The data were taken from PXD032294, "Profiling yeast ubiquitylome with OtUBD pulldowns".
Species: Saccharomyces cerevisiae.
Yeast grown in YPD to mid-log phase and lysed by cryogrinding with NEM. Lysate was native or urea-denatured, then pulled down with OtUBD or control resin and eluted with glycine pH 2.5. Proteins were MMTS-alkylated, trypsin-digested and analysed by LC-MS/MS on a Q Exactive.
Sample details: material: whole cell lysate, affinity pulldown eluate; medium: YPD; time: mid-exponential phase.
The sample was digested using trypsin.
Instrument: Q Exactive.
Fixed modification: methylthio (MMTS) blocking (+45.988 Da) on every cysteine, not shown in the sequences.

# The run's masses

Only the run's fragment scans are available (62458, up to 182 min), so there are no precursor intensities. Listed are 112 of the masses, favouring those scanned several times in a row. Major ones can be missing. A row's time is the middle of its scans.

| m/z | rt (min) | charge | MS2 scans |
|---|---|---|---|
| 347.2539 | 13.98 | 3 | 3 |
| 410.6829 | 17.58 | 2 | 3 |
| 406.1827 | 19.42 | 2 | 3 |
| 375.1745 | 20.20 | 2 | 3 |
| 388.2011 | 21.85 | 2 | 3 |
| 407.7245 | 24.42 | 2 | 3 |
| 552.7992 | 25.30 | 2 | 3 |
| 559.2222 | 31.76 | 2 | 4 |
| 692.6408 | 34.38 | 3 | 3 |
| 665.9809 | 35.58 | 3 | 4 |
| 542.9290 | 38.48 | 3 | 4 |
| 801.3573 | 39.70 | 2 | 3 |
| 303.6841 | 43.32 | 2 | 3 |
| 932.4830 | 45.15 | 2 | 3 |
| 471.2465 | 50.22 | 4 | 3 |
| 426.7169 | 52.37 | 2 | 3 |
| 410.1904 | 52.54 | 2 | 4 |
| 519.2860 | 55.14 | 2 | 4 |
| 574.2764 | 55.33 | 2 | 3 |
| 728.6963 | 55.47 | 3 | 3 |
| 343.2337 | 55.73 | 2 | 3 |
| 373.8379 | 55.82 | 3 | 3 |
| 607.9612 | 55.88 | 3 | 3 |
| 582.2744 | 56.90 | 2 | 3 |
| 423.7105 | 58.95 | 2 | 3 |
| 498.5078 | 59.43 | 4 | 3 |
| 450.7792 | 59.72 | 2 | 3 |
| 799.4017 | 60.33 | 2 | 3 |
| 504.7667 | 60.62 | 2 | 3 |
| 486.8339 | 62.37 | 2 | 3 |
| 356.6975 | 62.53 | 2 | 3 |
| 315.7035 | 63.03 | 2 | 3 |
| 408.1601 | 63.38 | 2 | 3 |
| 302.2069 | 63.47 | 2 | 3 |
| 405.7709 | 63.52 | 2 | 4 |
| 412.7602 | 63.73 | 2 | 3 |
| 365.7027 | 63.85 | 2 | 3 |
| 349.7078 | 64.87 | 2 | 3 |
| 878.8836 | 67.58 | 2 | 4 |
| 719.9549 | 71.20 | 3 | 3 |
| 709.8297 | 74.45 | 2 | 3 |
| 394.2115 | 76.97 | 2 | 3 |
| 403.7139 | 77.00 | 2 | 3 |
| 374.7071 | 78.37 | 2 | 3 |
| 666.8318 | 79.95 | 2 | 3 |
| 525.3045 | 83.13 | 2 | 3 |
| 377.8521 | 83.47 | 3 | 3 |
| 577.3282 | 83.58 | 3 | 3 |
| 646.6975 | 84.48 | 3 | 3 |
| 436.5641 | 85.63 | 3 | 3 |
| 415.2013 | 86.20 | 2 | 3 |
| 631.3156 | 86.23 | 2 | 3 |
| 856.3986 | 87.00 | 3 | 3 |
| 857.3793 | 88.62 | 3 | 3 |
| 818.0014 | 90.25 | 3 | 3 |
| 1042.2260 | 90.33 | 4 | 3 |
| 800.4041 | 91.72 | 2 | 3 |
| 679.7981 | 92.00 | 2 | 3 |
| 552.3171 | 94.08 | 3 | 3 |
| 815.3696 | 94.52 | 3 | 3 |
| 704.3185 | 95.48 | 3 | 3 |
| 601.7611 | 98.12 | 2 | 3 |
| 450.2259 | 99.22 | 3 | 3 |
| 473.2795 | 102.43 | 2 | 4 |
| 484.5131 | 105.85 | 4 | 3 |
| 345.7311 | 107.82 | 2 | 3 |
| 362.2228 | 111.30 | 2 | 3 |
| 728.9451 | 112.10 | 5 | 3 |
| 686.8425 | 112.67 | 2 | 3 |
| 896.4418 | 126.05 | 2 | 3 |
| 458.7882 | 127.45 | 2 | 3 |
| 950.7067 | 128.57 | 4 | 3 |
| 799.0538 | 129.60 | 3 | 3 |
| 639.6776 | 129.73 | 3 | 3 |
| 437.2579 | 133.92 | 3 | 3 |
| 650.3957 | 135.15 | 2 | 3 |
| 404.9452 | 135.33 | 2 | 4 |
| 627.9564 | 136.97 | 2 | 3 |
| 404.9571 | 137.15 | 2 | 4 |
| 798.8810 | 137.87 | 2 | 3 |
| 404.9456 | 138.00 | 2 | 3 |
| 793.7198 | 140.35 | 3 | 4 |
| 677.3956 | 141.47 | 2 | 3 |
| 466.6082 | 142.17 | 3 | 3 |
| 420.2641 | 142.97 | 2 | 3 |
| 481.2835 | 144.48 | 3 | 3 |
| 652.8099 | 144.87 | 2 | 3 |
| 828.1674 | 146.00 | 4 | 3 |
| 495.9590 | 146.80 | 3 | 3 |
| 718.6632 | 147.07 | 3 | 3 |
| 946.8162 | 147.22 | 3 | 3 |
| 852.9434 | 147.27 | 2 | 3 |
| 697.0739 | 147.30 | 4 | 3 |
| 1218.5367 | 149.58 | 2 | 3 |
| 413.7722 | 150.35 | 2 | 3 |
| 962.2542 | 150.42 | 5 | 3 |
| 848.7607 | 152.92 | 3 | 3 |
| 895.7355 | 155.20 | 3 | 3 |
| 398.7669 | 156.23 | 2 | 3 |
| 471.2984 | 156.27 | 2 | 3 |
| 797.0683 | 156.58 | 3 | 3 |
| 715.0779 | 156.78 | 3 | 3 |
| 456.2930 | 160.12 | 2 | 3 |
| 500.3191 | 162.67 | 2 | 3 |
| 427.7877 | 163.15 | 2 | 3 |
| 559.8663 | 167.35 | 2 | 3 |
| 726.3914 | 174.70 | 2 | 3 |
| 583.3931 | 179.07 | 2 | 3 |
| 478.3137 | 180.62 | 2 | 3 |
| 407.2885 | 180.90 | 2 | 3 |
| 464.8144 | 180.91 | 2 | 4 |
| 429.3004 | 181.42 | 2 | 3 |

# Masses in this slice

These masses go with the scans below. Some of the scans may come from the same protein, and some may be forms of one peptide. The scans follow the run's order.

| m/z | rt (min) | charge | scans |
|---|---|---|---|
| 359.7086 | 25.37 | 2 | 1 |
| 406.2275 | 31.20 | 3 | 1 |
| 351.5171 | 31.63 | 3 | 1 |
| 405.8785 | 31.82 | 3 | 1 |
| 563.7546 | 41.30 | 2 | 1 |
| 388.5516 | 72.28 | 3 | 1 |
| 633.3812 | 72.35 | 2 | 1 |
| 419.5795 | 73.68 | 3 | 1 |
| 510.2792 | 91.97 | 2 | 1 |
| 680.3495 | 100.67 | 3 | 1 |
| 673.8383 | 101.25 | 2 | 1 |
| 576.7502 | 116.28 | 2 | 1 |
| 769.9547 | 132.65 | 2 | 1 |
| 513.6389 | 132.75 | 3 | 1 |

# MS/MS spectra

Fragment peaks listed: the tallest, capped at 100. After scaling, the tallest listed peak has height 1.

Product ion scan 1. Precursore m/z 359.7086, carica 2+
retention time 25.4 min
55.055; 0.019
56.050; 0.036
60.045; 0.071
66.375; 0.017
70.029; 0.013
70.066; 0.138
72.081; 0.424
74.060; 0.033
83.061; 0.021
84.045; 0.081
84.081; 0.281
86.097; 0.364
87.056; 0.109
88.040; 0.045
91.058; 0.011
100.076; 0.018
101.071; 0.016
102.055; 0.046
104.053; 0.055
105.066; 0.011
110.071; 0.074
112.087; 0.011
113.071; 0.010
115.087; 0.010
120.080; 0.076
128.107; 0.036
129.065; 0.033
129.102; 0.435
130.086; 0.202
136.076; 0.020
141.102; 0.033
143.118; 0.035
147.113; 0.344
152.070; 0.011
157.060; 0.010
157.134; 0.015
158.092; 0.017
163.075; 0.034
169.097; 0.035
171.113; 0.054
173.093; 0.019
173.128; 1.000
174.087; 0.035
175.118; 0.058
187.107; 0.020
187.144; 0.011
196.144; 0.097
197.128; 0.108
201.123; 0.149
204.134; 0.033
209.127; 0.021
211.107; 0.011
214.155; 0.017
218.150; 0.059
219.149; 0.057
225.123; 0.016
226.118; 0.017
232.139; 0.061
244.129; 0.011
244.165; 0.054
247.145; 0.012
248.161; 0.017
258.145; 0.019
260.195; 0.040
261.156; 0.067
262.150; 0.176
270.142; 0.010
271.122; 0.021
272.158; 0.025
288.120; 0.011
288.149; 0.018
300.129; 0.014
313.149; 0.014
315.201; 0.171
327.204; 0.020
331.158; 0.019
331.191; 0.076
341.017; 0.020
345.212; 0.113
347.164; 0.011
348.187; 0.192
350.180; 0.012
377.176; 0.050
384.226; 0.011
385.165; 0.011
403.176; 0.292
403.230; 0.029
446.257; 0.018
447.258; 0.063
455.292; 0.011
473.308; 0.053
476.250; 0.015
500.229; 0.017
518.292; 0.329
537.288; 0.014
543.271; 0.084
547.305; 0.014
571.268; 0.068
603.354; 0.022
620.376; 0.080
Candidate peptides: {"SIAVSNK": "99%"}
Protein: High-affinity hexose transporter HXT7 (HXT7, P39004) (or a close relative)
Fragment ions: 147.113 (y1+), 261.156 (y2+), 348.187 (y3+), 447.258 (y4+), 518.292 (y5+), 201.123 (b2+), 272.158 (b3+), 129.102 (y1-H2O+), 130.086 (y1-NH3+), 244.129 (y2-NH3+), 331.158 (y3-NH3+), 60.045 (a1+), 173.128 (a2+), 244.165 (a3+), 143.118 (internal AV-CO), 169.097 (internal VS-H2O), 171.113 (internal AV), 187.107 (internal VS), 258.145 (internal AVS), 72.081 (imm(V)), 84.081 (imm(K-NH3)), 86.097 (imm(L/I)), 87.056 (imm(N))

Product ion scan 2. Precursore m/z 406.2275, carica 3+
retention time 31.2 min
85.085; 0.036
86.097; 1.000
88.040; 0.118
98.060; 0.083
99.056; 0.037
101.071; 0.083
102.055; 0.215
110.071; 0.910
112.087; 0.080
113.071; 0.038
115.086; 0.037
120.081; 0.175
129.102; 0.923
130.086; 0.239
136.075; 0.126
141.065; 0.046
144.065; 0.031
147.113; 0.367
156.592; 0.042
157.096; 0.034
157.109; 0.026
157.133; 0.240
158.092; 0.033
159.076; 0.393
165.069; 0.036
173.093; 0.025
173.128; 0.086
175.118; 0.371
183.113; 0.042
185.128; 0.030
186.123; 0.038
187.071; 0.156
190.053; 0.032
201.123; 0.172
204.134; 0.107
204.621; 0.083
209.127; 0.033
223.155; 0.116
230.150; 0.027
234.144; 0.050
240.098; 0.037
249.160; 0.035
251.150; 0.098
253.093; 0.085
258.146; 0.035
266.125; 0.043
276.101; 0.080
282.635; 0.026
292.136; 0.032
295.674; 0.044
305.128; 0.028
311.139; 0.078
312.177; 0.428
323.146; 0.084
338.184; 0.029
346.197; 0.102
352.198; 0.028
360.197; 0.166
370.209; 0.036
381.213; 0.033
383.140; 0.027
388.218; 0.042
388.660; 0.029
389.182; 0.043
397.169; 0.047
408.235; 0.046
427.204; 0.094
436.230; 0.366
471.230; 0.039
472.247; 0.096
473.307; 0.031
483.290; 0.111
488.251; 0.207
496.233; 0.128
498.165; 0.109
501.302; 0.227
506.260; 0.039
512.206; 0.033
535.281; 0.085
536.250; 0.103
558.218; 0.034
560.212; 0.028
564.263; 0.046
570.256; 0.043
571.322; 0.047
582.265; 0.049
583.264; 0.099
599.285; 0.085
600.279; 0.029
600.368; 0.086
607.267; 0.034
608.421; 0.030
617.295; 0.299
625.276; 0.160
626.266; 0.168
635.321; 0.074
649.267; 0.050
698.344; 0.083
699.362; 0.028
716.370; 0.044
Candidate peptides: {"KGTTIVEQNAR": "99%"}
Protein: Lysophospholipase NTE1 (NTE1, Q04958)
Fragment ions: 175.118 (y1+), 360.197 (y3+), 488.251 (y4+), 617.295 (y5+), 716.370 (y6+), 186.123 (b2+), 388.218 (b4+), 501.302 (b5+), 600.368 (b6+), 157.109 (y1-H2O+), 158.092 (y1-NH3+), 471.230 (y4-NH3+), 599.285 (y5-H2O+), 600.279 (y5-NH3+), 370.209 (b4-H2O+), 483.290 (b5-H2O+), 473.307 (a5+), 86.097 (imm(L/I)), 101.071 (imm(Q)), 102.055 (imm(E)), 112.087 (imm(R-NH3))

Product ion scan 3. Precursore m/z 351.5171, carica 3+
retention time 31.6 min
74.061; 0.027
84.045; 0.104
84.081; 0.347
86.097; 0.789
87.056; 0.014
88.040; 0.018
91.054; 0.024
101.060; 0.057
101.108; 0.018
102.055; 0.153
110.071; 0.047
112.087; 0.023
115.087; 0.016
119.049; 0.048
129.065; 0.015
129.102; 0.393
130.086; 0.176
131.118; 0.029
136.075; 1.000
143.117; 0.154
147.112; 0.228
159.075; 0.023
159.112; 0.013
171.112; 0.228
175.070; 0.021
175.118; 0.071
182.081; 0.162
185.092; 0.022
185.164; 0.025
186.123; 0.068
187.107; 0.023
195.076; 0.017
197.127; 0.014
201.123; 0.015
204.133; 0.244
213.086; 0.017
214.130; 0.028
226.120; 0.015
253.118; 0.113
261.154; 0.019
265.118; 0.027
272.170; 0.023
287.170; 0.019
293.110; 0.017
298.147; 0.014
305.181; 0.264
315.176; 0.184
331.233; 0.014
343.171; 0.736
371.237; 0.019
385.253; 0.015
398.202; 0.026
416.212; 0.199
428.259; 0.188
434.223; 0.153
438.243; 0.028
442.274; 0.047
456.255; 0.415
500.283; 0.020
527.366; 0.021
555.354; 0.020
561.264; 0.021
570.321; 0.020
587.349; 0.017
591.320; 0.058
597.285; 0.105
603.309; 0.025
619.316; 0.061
Candidate peptides: {"RGEIYETGK": "99%"}
Protein: Acyl-CoA desaturase 1 (OLE1, P21147)
Fragment ions: 147.112 (y1+), 74.061 (y1++), 204.133 (y2+), 305.181 (y3+), 434.223 (y4+), 597.285 (y5+), 214.130 (b2+), 343.171 (b3+), 456.255 (b4+), 619.316 (b5+), 129.102 (y1-H2O+), 130.086 (y1-NH3+), 186.123 (y2-H2O+), 187.107 (y2-NH3+), 287.170 (y3-H2O+), 416.212 (y4-H2O+), 438.243 (b4-H2O+), 315.176 (a3+), 428.259 (a4+), 591.320 (a5+), 159.075 (internal TG), 265.118 (internal YE-CO), 293.110 (internal YE), 84.045 (imm(E-H2O)), 84.081 (imm(K-NH3)), 86.097 (imm(L/I)), 101.108 (imm(K)), 102.055 (imm(E)), 112.087 (imm(R-NH3)), 136.075 (imm(Y))

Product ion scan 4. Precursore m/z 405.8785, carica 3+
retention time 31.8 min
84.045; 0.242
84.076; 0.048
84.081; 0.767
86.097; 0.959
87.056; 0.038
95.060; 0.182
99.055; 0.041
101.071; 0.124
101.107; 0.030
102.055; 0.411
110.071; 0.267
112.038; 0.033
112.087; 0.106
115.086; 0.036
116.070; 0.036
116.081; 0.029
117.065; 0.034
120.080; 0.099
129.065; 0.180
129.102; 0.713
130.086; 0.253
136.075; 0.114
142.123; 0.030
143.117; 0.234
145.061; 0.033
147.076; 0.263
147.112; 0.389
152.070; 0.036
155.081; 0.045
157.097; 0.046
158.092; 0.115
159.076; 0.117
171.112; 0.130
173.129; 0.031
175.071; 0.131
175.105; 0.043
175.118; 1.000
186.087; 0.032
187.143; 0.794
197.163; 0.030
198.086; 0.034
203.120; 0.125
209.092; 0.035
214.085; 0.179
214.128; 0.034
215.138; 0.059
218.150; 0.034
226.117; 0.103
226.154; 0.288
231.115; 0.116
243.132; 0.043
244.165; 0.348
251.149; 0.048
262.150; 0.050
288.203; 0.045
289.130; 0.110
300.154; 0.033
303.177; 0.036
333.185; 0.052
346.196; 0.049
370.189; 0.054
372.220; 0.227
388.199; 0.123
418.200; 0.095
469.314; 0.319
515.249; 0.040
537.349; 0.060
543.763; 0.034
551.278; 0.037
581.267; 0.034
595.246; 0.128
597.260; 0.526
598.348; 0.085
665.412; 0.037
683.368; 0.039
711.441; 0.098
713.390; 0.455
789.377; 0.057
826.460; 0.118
Candidate peptides: {"SSGSADLEPKPK": "99%"}
Protein: Lysophospholipase NTE1 (NTE1, Q04958)
Fragment ions: 147.112 (y1+), 244.165 (y2+), 469.314 (y4+), 598.348 (y5+), 711.441 (y6+), 826.460 (y7+), 175.071 (b2+), 129.102 (y1-H2O+), 130.086 (y1-NH3+), 226.154 (y2-H2O+), 214.085 (b3-H2O+), 147.076 (a2+), 300.154 (internal ADL), 84.045 (imm(E-H2O)), 84.081 (imm(K-NH3)), 86.097 (imm(L/I)), 101.107 (imm(K)), 102.055 (imm(E))

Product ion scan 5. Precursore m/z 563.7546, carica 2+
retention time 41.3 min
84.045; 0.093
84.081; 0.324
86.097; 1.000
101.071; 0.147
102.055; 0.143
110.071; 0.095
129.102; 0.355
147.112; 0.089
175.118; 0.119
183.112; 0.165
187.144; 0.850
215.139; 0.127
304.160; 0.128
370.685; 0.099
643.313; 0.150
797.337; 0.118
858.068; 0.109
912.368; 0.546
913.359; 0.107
Candidate peptides: {"TLDYSQDER": "99%"}
Protein: Suppressor of glycerol defect protein 1 (SGD1, Q06132)
Fragment ions: 175.118 (y1+), 304.160 (y2+), 797.337 (y6+), 912.368 (y7+), 215.139 (b2+), 187.144 (a2+), 84.045 (imm(E-H2O)), 86.097 (imm(L/I)), 101.071 (imm(Q)), 102.055 (imm(E))

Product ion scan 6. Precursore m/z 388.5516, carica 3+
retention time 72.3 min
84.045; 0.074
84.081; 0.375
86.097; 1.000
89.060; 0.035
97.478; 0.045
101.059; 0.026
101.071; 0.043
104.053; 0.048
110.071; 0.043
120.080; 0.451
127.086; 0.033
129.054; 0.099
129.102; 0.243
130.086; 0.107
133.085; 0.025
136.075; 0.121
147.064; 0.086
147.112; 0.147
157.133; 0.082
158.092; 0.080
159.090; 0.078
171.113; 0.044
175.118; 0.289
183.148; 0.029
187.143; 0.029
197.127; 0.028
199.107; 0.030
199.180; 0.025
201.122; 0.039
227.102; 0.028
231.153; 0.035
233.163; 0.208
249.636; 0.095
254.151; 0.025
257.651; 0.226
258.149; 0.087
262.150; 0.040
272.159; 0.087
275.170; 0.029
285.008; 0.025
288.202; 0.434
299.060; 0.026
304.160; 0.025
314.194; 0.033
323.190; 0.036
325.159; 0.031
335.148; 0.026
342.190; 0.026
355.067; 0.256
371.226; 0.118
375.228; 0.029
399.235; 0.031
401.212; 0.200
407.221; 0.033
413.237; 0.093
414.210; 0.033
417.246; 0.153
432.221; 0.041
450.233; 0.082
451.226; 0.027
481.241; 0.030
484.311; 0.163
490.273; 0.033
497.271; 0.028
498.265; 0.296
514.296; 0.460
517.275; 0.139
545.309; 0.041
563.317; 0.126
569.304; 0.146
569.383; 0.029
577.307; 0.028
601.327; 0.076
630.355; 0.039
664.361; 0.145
Candidate peptides: {"KFSSLSPELR": "99%"}
Protein: Lysophospholipase NTE1 (NTE1, Q04958)
Fragment ions: 175.118 (y1+), 288.202 (y2+), 417.246 (y3+), 514.296 (y4+), 257.651 (y4++), 601.327 (y5+), 450.233 (b4+), 563.317 (b5+), 158.092 (y1-NH3+), 399.235 (y3-H2O+), 497.271 (y4-NH3+), 432.221 (b4-H2O+), 545.309 (b5-H2O+), 199.107 (internal PE-CO), 201.122 (internal SL), 227.102 (internal PE), 84.045 (imm(E-H2O)), 84.081 (imm(K-NH3)), 86.097 (imm(L/I)), 120.080 (imm(F))

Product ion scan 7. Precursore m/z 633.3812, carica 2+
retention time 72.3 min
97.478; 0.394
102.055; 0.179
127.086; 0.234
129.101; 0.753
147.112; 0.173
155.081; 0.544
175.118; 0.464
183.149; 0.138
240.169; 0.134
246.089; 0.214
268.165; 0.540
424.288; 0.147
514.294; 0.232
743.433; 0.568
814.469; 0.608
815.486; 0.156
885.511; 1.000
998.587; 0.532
Candidate peptides: {"GPILAATKPLER": "99%"}
Protein: Mitochondrial distribution and morphology protein 12 (MDM12, Q92328)
Fragment ions: 175.118 (y1+), 514.294 (y4+), 743.433 (y6+), 814.469 (y7+), 885.511 (y8+), 998.587 (y9+), 155.081 (b2+), 268.165 (b3+), 127.086 (a2+), 240.169 (a3+), 102.055 (imm(E))

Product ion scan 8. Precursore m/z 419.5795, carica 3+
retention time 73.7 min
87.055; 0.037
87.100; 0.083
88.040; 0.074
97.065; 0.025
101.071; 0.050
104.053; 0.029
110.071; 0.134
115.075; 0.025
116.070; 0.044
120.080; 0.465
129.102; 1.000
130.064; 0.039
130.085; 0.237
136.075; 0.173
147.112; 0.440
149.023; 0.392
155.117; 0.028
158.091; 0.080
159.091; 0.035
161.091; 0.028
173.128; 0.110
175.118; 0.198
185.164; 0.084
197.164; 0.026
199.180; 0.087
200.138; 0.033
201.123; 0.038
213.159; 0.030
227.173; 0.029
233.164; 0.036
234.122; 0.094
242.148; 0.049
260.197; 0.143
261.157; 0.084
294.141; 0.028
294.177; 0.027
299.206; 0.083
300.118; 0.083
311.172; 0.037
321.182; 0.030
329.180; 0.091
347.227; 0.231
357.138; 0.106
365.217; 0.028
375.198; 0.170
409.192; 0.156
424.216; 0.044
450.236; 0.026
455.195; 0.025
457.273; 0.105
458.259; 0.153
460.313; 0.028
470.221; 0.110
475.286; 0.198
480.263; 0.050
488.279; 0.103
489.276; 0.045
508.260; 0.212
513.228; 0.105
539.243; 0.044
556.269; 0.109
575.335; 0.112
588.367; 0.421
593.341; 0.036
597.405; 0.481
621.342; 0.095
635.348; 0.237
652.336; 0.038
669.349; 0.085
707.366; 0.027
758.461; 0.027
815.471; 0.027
Candidate peptides: {"AKPSDGIIQSLK": "99%"}
Protein: Lysophospholipase NTE1 (NTE1, Q04958)
Fragment ions: 147.112 (y1+), 260.197 (y2+), 347.227 (y3+), 475.286 (y4+), 588.367 (y5+), 593.341 (y11++), 200.138 (b2+), 556.269 (b6+), 669.349 (b7+), 129.102 (y1-H2O+), 130.085 (y1-NH3+), 457.273 (y4-H2O+), 458.259 (y4-NH3+), 539.243 (b6-NH3+), 300.118 (internal PSD), 311.172 (internal IQS-H2O), 329.180 (internal IQS), 357.138 (internal PSDG), 470.221 (internal PSDGI), 88.040 (imm(D)), 101.071 (imm(Q))

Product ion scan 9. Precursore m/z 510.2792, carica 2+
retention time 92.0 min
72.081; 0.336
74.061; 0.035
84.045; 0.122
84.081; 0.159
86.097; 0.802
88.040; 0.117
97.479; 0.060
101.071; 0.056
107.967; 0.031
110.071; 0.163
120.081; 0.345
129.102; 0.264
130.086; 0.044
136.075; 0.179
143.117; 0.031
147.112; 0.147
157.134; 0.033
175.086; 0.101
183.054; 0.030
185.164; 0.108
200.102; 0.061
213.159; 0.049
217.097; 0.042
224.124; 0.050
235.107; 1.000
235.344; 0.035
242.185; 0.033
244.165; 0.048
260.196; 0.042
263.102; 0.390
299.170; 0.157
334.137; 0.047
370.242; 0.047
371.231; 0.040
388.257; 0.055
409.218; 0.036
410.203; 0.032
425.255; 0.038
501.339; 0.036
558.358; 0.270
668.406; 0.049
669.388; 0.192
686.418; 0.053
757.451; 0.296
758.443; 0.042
Candidate peptides: {"DFAQGIQLK": "99%"}
Protein: Lysophospholipase NTE1 (NTE1, Q04958)
Fragment ions: 147.112 (y1+), 260.196 (y2+), 388.257 (y3+), 501.339 (y4+), 558.358 (y5+), 686.418 (y6+), 757.451 (y7+), 263.102 (b2+), 334.137 (b3+), 129.102 (y1-H2O+), 130.086 (y1-NH3+), 242.185 (y2-H2O+), 370.242 (y3-H2O+), 371.231 (y3-NH3+), 669.388 (y6-NH3+), 88.040 (a1+), 235.107 (a2+), 200.102 (internal AQ), 299.170 (internal QGI), 84.045 (imm(Q-NH3)), 84.081 (imm(K-NH3)), 86.097 (imm(L/I)), 101.071 (imm(Q)), 120.081 (imm(F))

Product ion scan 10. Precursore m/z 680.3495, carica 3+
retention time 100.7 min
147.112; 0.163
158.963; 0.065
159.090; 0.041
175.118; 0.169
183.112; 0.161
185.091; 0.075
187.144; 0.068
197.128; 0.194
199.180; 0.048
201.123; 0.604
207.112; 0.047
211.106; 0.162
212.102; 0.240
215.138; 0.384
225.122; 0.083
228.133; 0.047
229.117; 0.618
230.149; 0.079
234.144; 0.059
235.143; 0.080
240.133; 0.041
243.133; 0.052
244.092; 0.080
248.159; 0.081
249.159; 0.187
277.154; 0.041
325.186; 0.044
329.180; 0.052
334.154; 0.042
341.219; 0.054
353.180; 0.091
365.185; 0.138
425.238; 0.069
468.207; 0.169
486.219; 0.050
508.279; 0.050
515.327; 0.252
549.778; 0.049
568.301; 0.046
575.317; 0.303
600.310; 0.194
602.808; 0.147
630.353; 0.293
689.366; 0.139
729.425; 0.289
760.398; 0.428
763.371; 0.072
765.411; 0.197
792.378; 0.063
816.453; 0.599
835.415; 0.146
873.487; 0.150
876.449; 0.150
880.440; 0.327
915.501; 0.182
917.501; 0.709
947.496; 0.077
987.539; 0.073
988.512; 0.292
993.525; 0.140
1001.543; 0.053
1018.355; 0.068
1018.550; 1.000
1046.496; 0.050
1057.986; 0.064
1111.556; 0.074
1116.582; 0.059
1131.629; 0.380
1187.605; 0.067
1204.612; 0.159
Candidate peptides: {"AYKEELTPNLDFEDVKK": "90%"}
Protein: Lysophospholipase NTE1 (NTE1, Q04958)
Fragment ions: 147.112 (y1+), 765.411 (y6+), 880.440 (y7+), 993.525 (y8+), 1204.612 (y10+), 602.808 (y10++), 835.415 (b7+), 1046.496 (b9+), 1187.605 (y10-NH3+), 207.112 (a2+)
Further peaks fit a co-eluting peptide: IYVTKPMVNESDGVTHALYPQEAR (4+, m/z 680.35): 175.118 (y1+), 277.154 (b2+), 600.310 (y5+), 763.371 (y6+), 876.449 (y7+), 947.496 (y8+)

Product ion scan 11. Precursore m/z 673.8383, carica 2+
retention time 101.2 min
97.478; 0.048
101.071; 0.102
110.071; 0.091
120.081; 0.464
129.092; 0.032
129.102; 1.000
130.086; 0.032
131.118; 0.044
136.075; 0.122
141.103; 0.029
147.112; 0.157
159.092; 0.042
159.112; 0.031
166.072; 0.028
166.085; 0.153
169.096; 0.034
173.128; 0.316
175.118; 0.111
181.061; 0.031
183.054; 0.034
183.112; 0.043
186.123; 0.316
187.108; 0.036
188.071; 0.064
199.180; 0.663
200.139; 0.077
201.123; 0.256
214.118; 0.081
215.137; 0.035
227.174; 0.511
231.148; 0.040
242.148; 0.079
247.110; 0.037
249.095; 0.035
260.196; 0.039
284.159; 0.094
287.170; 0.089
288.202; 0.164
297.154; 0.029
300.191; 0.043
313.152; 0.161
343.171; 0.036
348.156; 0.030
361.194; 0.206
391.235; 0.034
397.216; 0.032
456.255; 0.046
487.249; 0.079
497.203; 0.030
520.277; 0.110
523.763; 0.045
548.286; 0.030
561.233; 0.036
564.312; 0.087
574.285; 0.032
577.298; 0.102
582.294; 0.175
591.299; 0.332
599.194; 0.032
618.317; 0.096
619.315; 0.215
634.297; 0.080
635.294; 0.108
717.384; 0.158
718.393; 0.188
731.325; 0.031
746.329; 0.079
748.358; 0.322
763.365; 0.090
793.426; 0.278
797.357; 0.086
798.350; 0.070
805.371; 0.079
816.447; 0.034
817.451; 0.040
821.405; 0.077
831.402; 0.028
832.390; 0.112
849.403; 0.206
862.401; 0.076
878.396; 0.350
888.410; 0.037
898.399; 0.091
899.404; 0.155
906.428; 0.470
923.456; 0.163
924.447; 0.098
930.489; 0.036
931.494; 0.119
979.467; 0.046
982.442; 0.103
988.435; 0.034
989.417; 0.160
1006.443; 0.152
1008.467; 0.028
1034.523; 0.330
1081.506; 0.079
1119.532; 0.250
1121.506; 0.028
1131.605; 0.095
Relative to scan 3, the neutral mass is about 294.13 Da heavier. Shared peaks include that scan's b3+, b4+ and b5+.
Candidate peptides: {"RGEIYETGKFF": "99%"}
Protein: Acyl-CoA desaturase 1 (OLE1, P21147)
Fragment ions: 166.085 (y1+), 313.152 (y2+), 343.171 (b3+), 456.255 (b4+), 619.315 (b5+), 748.358 (b6+), 849.403 (b7+), 906.428 (b8+), 1034.523 (b9+), 591.299 (b10++), 582.294 (y5-NH3+), 731.325 (b6-NH3+), 831.402 (b7-H2O+), 888.410 (b8-H2O+), 287.170 (internal TGK), 120.081 (imm(F)), 136.075 (imm(Y))

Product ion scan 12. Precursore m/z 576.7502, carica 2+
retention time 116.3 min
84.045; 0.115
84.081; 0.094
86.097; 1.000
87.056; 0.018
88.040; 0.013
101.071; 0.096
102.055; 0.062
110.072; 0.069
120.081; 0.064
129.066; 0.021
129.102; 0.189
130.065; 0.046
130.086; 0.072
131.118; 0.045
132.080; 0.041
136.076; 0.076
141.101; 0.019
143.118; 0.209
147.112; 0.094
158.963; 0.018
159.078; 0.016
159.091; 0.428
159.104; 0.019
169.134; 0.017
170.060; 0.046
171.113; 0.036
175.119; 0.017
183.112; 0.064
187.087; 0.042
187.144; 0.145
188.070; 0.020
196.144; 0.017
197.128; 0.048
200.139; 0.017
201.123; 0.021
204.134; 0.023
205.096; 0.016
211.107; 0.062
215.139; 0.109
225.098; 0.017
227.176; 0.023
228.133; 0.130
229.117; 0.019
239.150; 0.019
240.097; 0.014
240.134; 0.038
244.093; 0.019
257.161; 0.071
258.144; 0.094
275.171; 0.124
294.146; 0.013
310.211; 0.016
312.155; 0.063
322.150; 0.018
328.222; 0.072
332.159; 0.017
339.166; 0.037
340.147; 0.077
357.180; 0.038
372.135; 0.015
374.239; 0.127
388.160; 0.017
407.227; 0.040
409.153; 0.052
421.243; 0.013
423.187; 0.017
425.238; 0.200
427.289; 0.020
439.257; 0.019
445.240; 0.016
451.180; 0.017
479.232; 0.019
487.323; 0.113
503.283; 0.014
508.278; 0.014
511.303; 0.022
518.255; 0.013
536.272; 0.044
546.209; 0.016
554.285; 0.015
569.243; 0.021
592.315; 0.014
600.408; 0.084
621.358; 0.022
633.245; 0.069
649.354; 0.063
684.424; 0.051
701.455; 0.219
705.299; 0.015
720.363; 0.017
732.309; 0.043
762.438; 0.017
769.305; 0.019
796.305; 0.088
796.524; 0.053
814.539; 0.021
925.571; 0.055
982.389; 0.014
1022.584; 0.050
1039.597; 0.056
Candidate peptides: {"GLWYSHM[+15.9949]GW": "80%", "something unlisted": "20%"}
Protein: Acyl-CoA desaturase 1 (OLE1, P21147), if the peptide is right
Fragment ions: 205.096 (y1+), 409.153 (y3+), 546.209 (y4+), 633.245 (y5+), 796.305 (y6+), 982.389 (y7+), 171.113 (b2+), 187.087 (y1-H2O+), 569.243 (y5-CH4SO+), 732.309 (y6-CH4SO+), 143.118 (a2+), 372.135 (internal SHM[+15.9949]), 388.160 (internal YSH), 86.097 (imm(L/I)), 110.072 (imm(H)), 136.076 (imm(Y)), 159.091 (imm(W))

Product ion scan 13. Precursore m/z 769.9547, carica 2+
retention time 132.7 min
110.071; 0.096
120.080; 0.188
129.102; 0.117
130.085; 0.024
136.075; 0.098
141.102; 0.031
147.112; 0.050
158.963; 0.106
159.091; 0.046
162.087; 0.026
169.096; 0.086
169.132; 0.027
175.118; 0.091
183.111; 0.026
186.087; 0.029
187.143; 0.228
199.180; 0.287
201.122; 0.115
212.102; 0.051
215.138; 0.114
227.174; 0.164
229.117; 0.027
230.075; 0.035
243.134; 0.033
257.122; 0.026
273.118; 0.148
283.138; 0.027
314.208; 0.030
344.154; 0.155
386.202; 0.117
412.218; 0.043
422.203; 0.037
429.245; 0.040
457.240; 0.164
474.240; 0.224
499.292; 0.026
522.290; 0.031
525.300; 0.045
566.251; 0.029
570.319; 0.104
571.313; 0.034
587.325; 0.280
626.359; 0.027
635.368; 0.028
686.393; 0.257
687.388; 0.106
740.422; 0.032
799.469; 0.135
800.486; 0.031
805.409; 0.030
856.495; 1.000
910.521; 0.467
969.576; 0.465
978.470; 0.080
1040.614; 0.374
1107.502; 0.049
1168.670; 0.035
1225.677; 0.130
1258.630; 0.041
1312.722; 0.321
Candidate peptides: {"ILSGQAIGLVLGGGGAR": "99%"}
Protein: Lysophospholipase NTE1 (NTE1, Q04958)
Fragment ions: 175.118 (y1+), 474.240 (y6+), 587.325 (y7+), 686.393 (y8+), 799.469 (y9+), 856.495 (y10+), 969.576 (y11+), 1040.614 (y12+), 1168.670 (y13+), 1225.677 (y14+), 1312.722 (y15+), 227.174 (b2+), 314.208 (b3+), 499.292 (b5+), 570.319 (b6+), 740.422 (b8+), 199.180 (a2+), 183.111 (internal LS-H2O), 186.087 (internal GQ), 201.122 (internal LS), 257.122 (internal GQA), 273.118 (internal SGQ), 344.154 (internal SGQA), 386.202 (internal LSGQ)

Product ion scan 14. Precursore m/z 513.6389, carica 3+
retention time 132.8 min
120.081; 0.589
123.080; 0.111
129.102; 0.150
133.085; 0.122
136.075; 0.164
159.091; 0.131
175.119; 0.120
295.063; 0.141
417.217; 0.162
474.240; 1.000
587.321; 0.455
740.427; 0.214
Same neutral mass as scan 13, in a different charge state and at about the same time. Shared peaks include that scan's b8+, y1+, y6+ and y7+.
Candidate peptides: {"ILSGQAIGLVLGGGGAR": "90%"}
Protein: Lysophospholipase NTE1 (NTE1, Q04958)
Fragment ions: 175.119 (y1+), 417.217 (y5+), 474.240 (y6+), 587.321 (y7+), 740.427 (b8+)

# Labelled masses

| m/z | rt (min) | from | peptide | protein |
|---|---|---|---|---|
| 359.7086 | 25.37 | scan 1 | SIAVSNK | HXT7 (or a close relative) |
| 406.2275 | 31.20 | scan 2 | KGTTIVEQNAR | NTE1 |
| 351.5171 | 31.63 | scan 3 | RGEIYETGK | OLE1 |
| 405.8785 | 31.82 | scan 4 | SSGSADLEPKPK | NTE1 |
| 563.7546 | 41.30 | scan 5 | TLDYSQDER | SGD1 |
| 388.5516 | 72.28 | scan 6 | KFSSLSPELR | NTE1 |
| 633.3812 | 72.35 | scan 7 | GPILAATKPLER | MDM12 |
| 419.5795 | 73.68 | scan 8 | AKPSDGIIQSLK | NTE1 |
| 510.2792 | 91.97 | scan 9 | DFAQGIQLK | NTE1 |
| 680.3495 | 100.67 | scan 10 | AYKEELTPNLDFEDVKK | NTE1 |
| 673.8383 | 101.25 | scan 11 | RGEIYETGKFF | OLE1 |
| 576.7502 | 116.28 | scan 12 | GLWYSHM[+15.9949]GW (uncertain) | OLE1, if the peptide is right |
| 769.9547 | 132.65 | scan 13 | ILSGQAIGLVLGGGGAR | NTE1 |
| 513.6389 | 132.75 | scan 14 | ILSGQAIGLVLGGGGAR | NTE1 |

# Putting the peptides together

- Scans 2, 4, 6, 8, 9, 10, 13 and 14: 7 peptides of Lysophospholipase NTE1 (NTE1, Q04958). These scans cover residues 498-509, 523-534, 629-638, 797-822, 826-836 and 1365-1381 of its 1679 residues.
- Scans 3 and 11: 2 peptides of Acyl-CoA desaturase 1 (OLE1, P21147). These scans cover residues 500-510 of its 510 residues. Scan 12 may belong here too.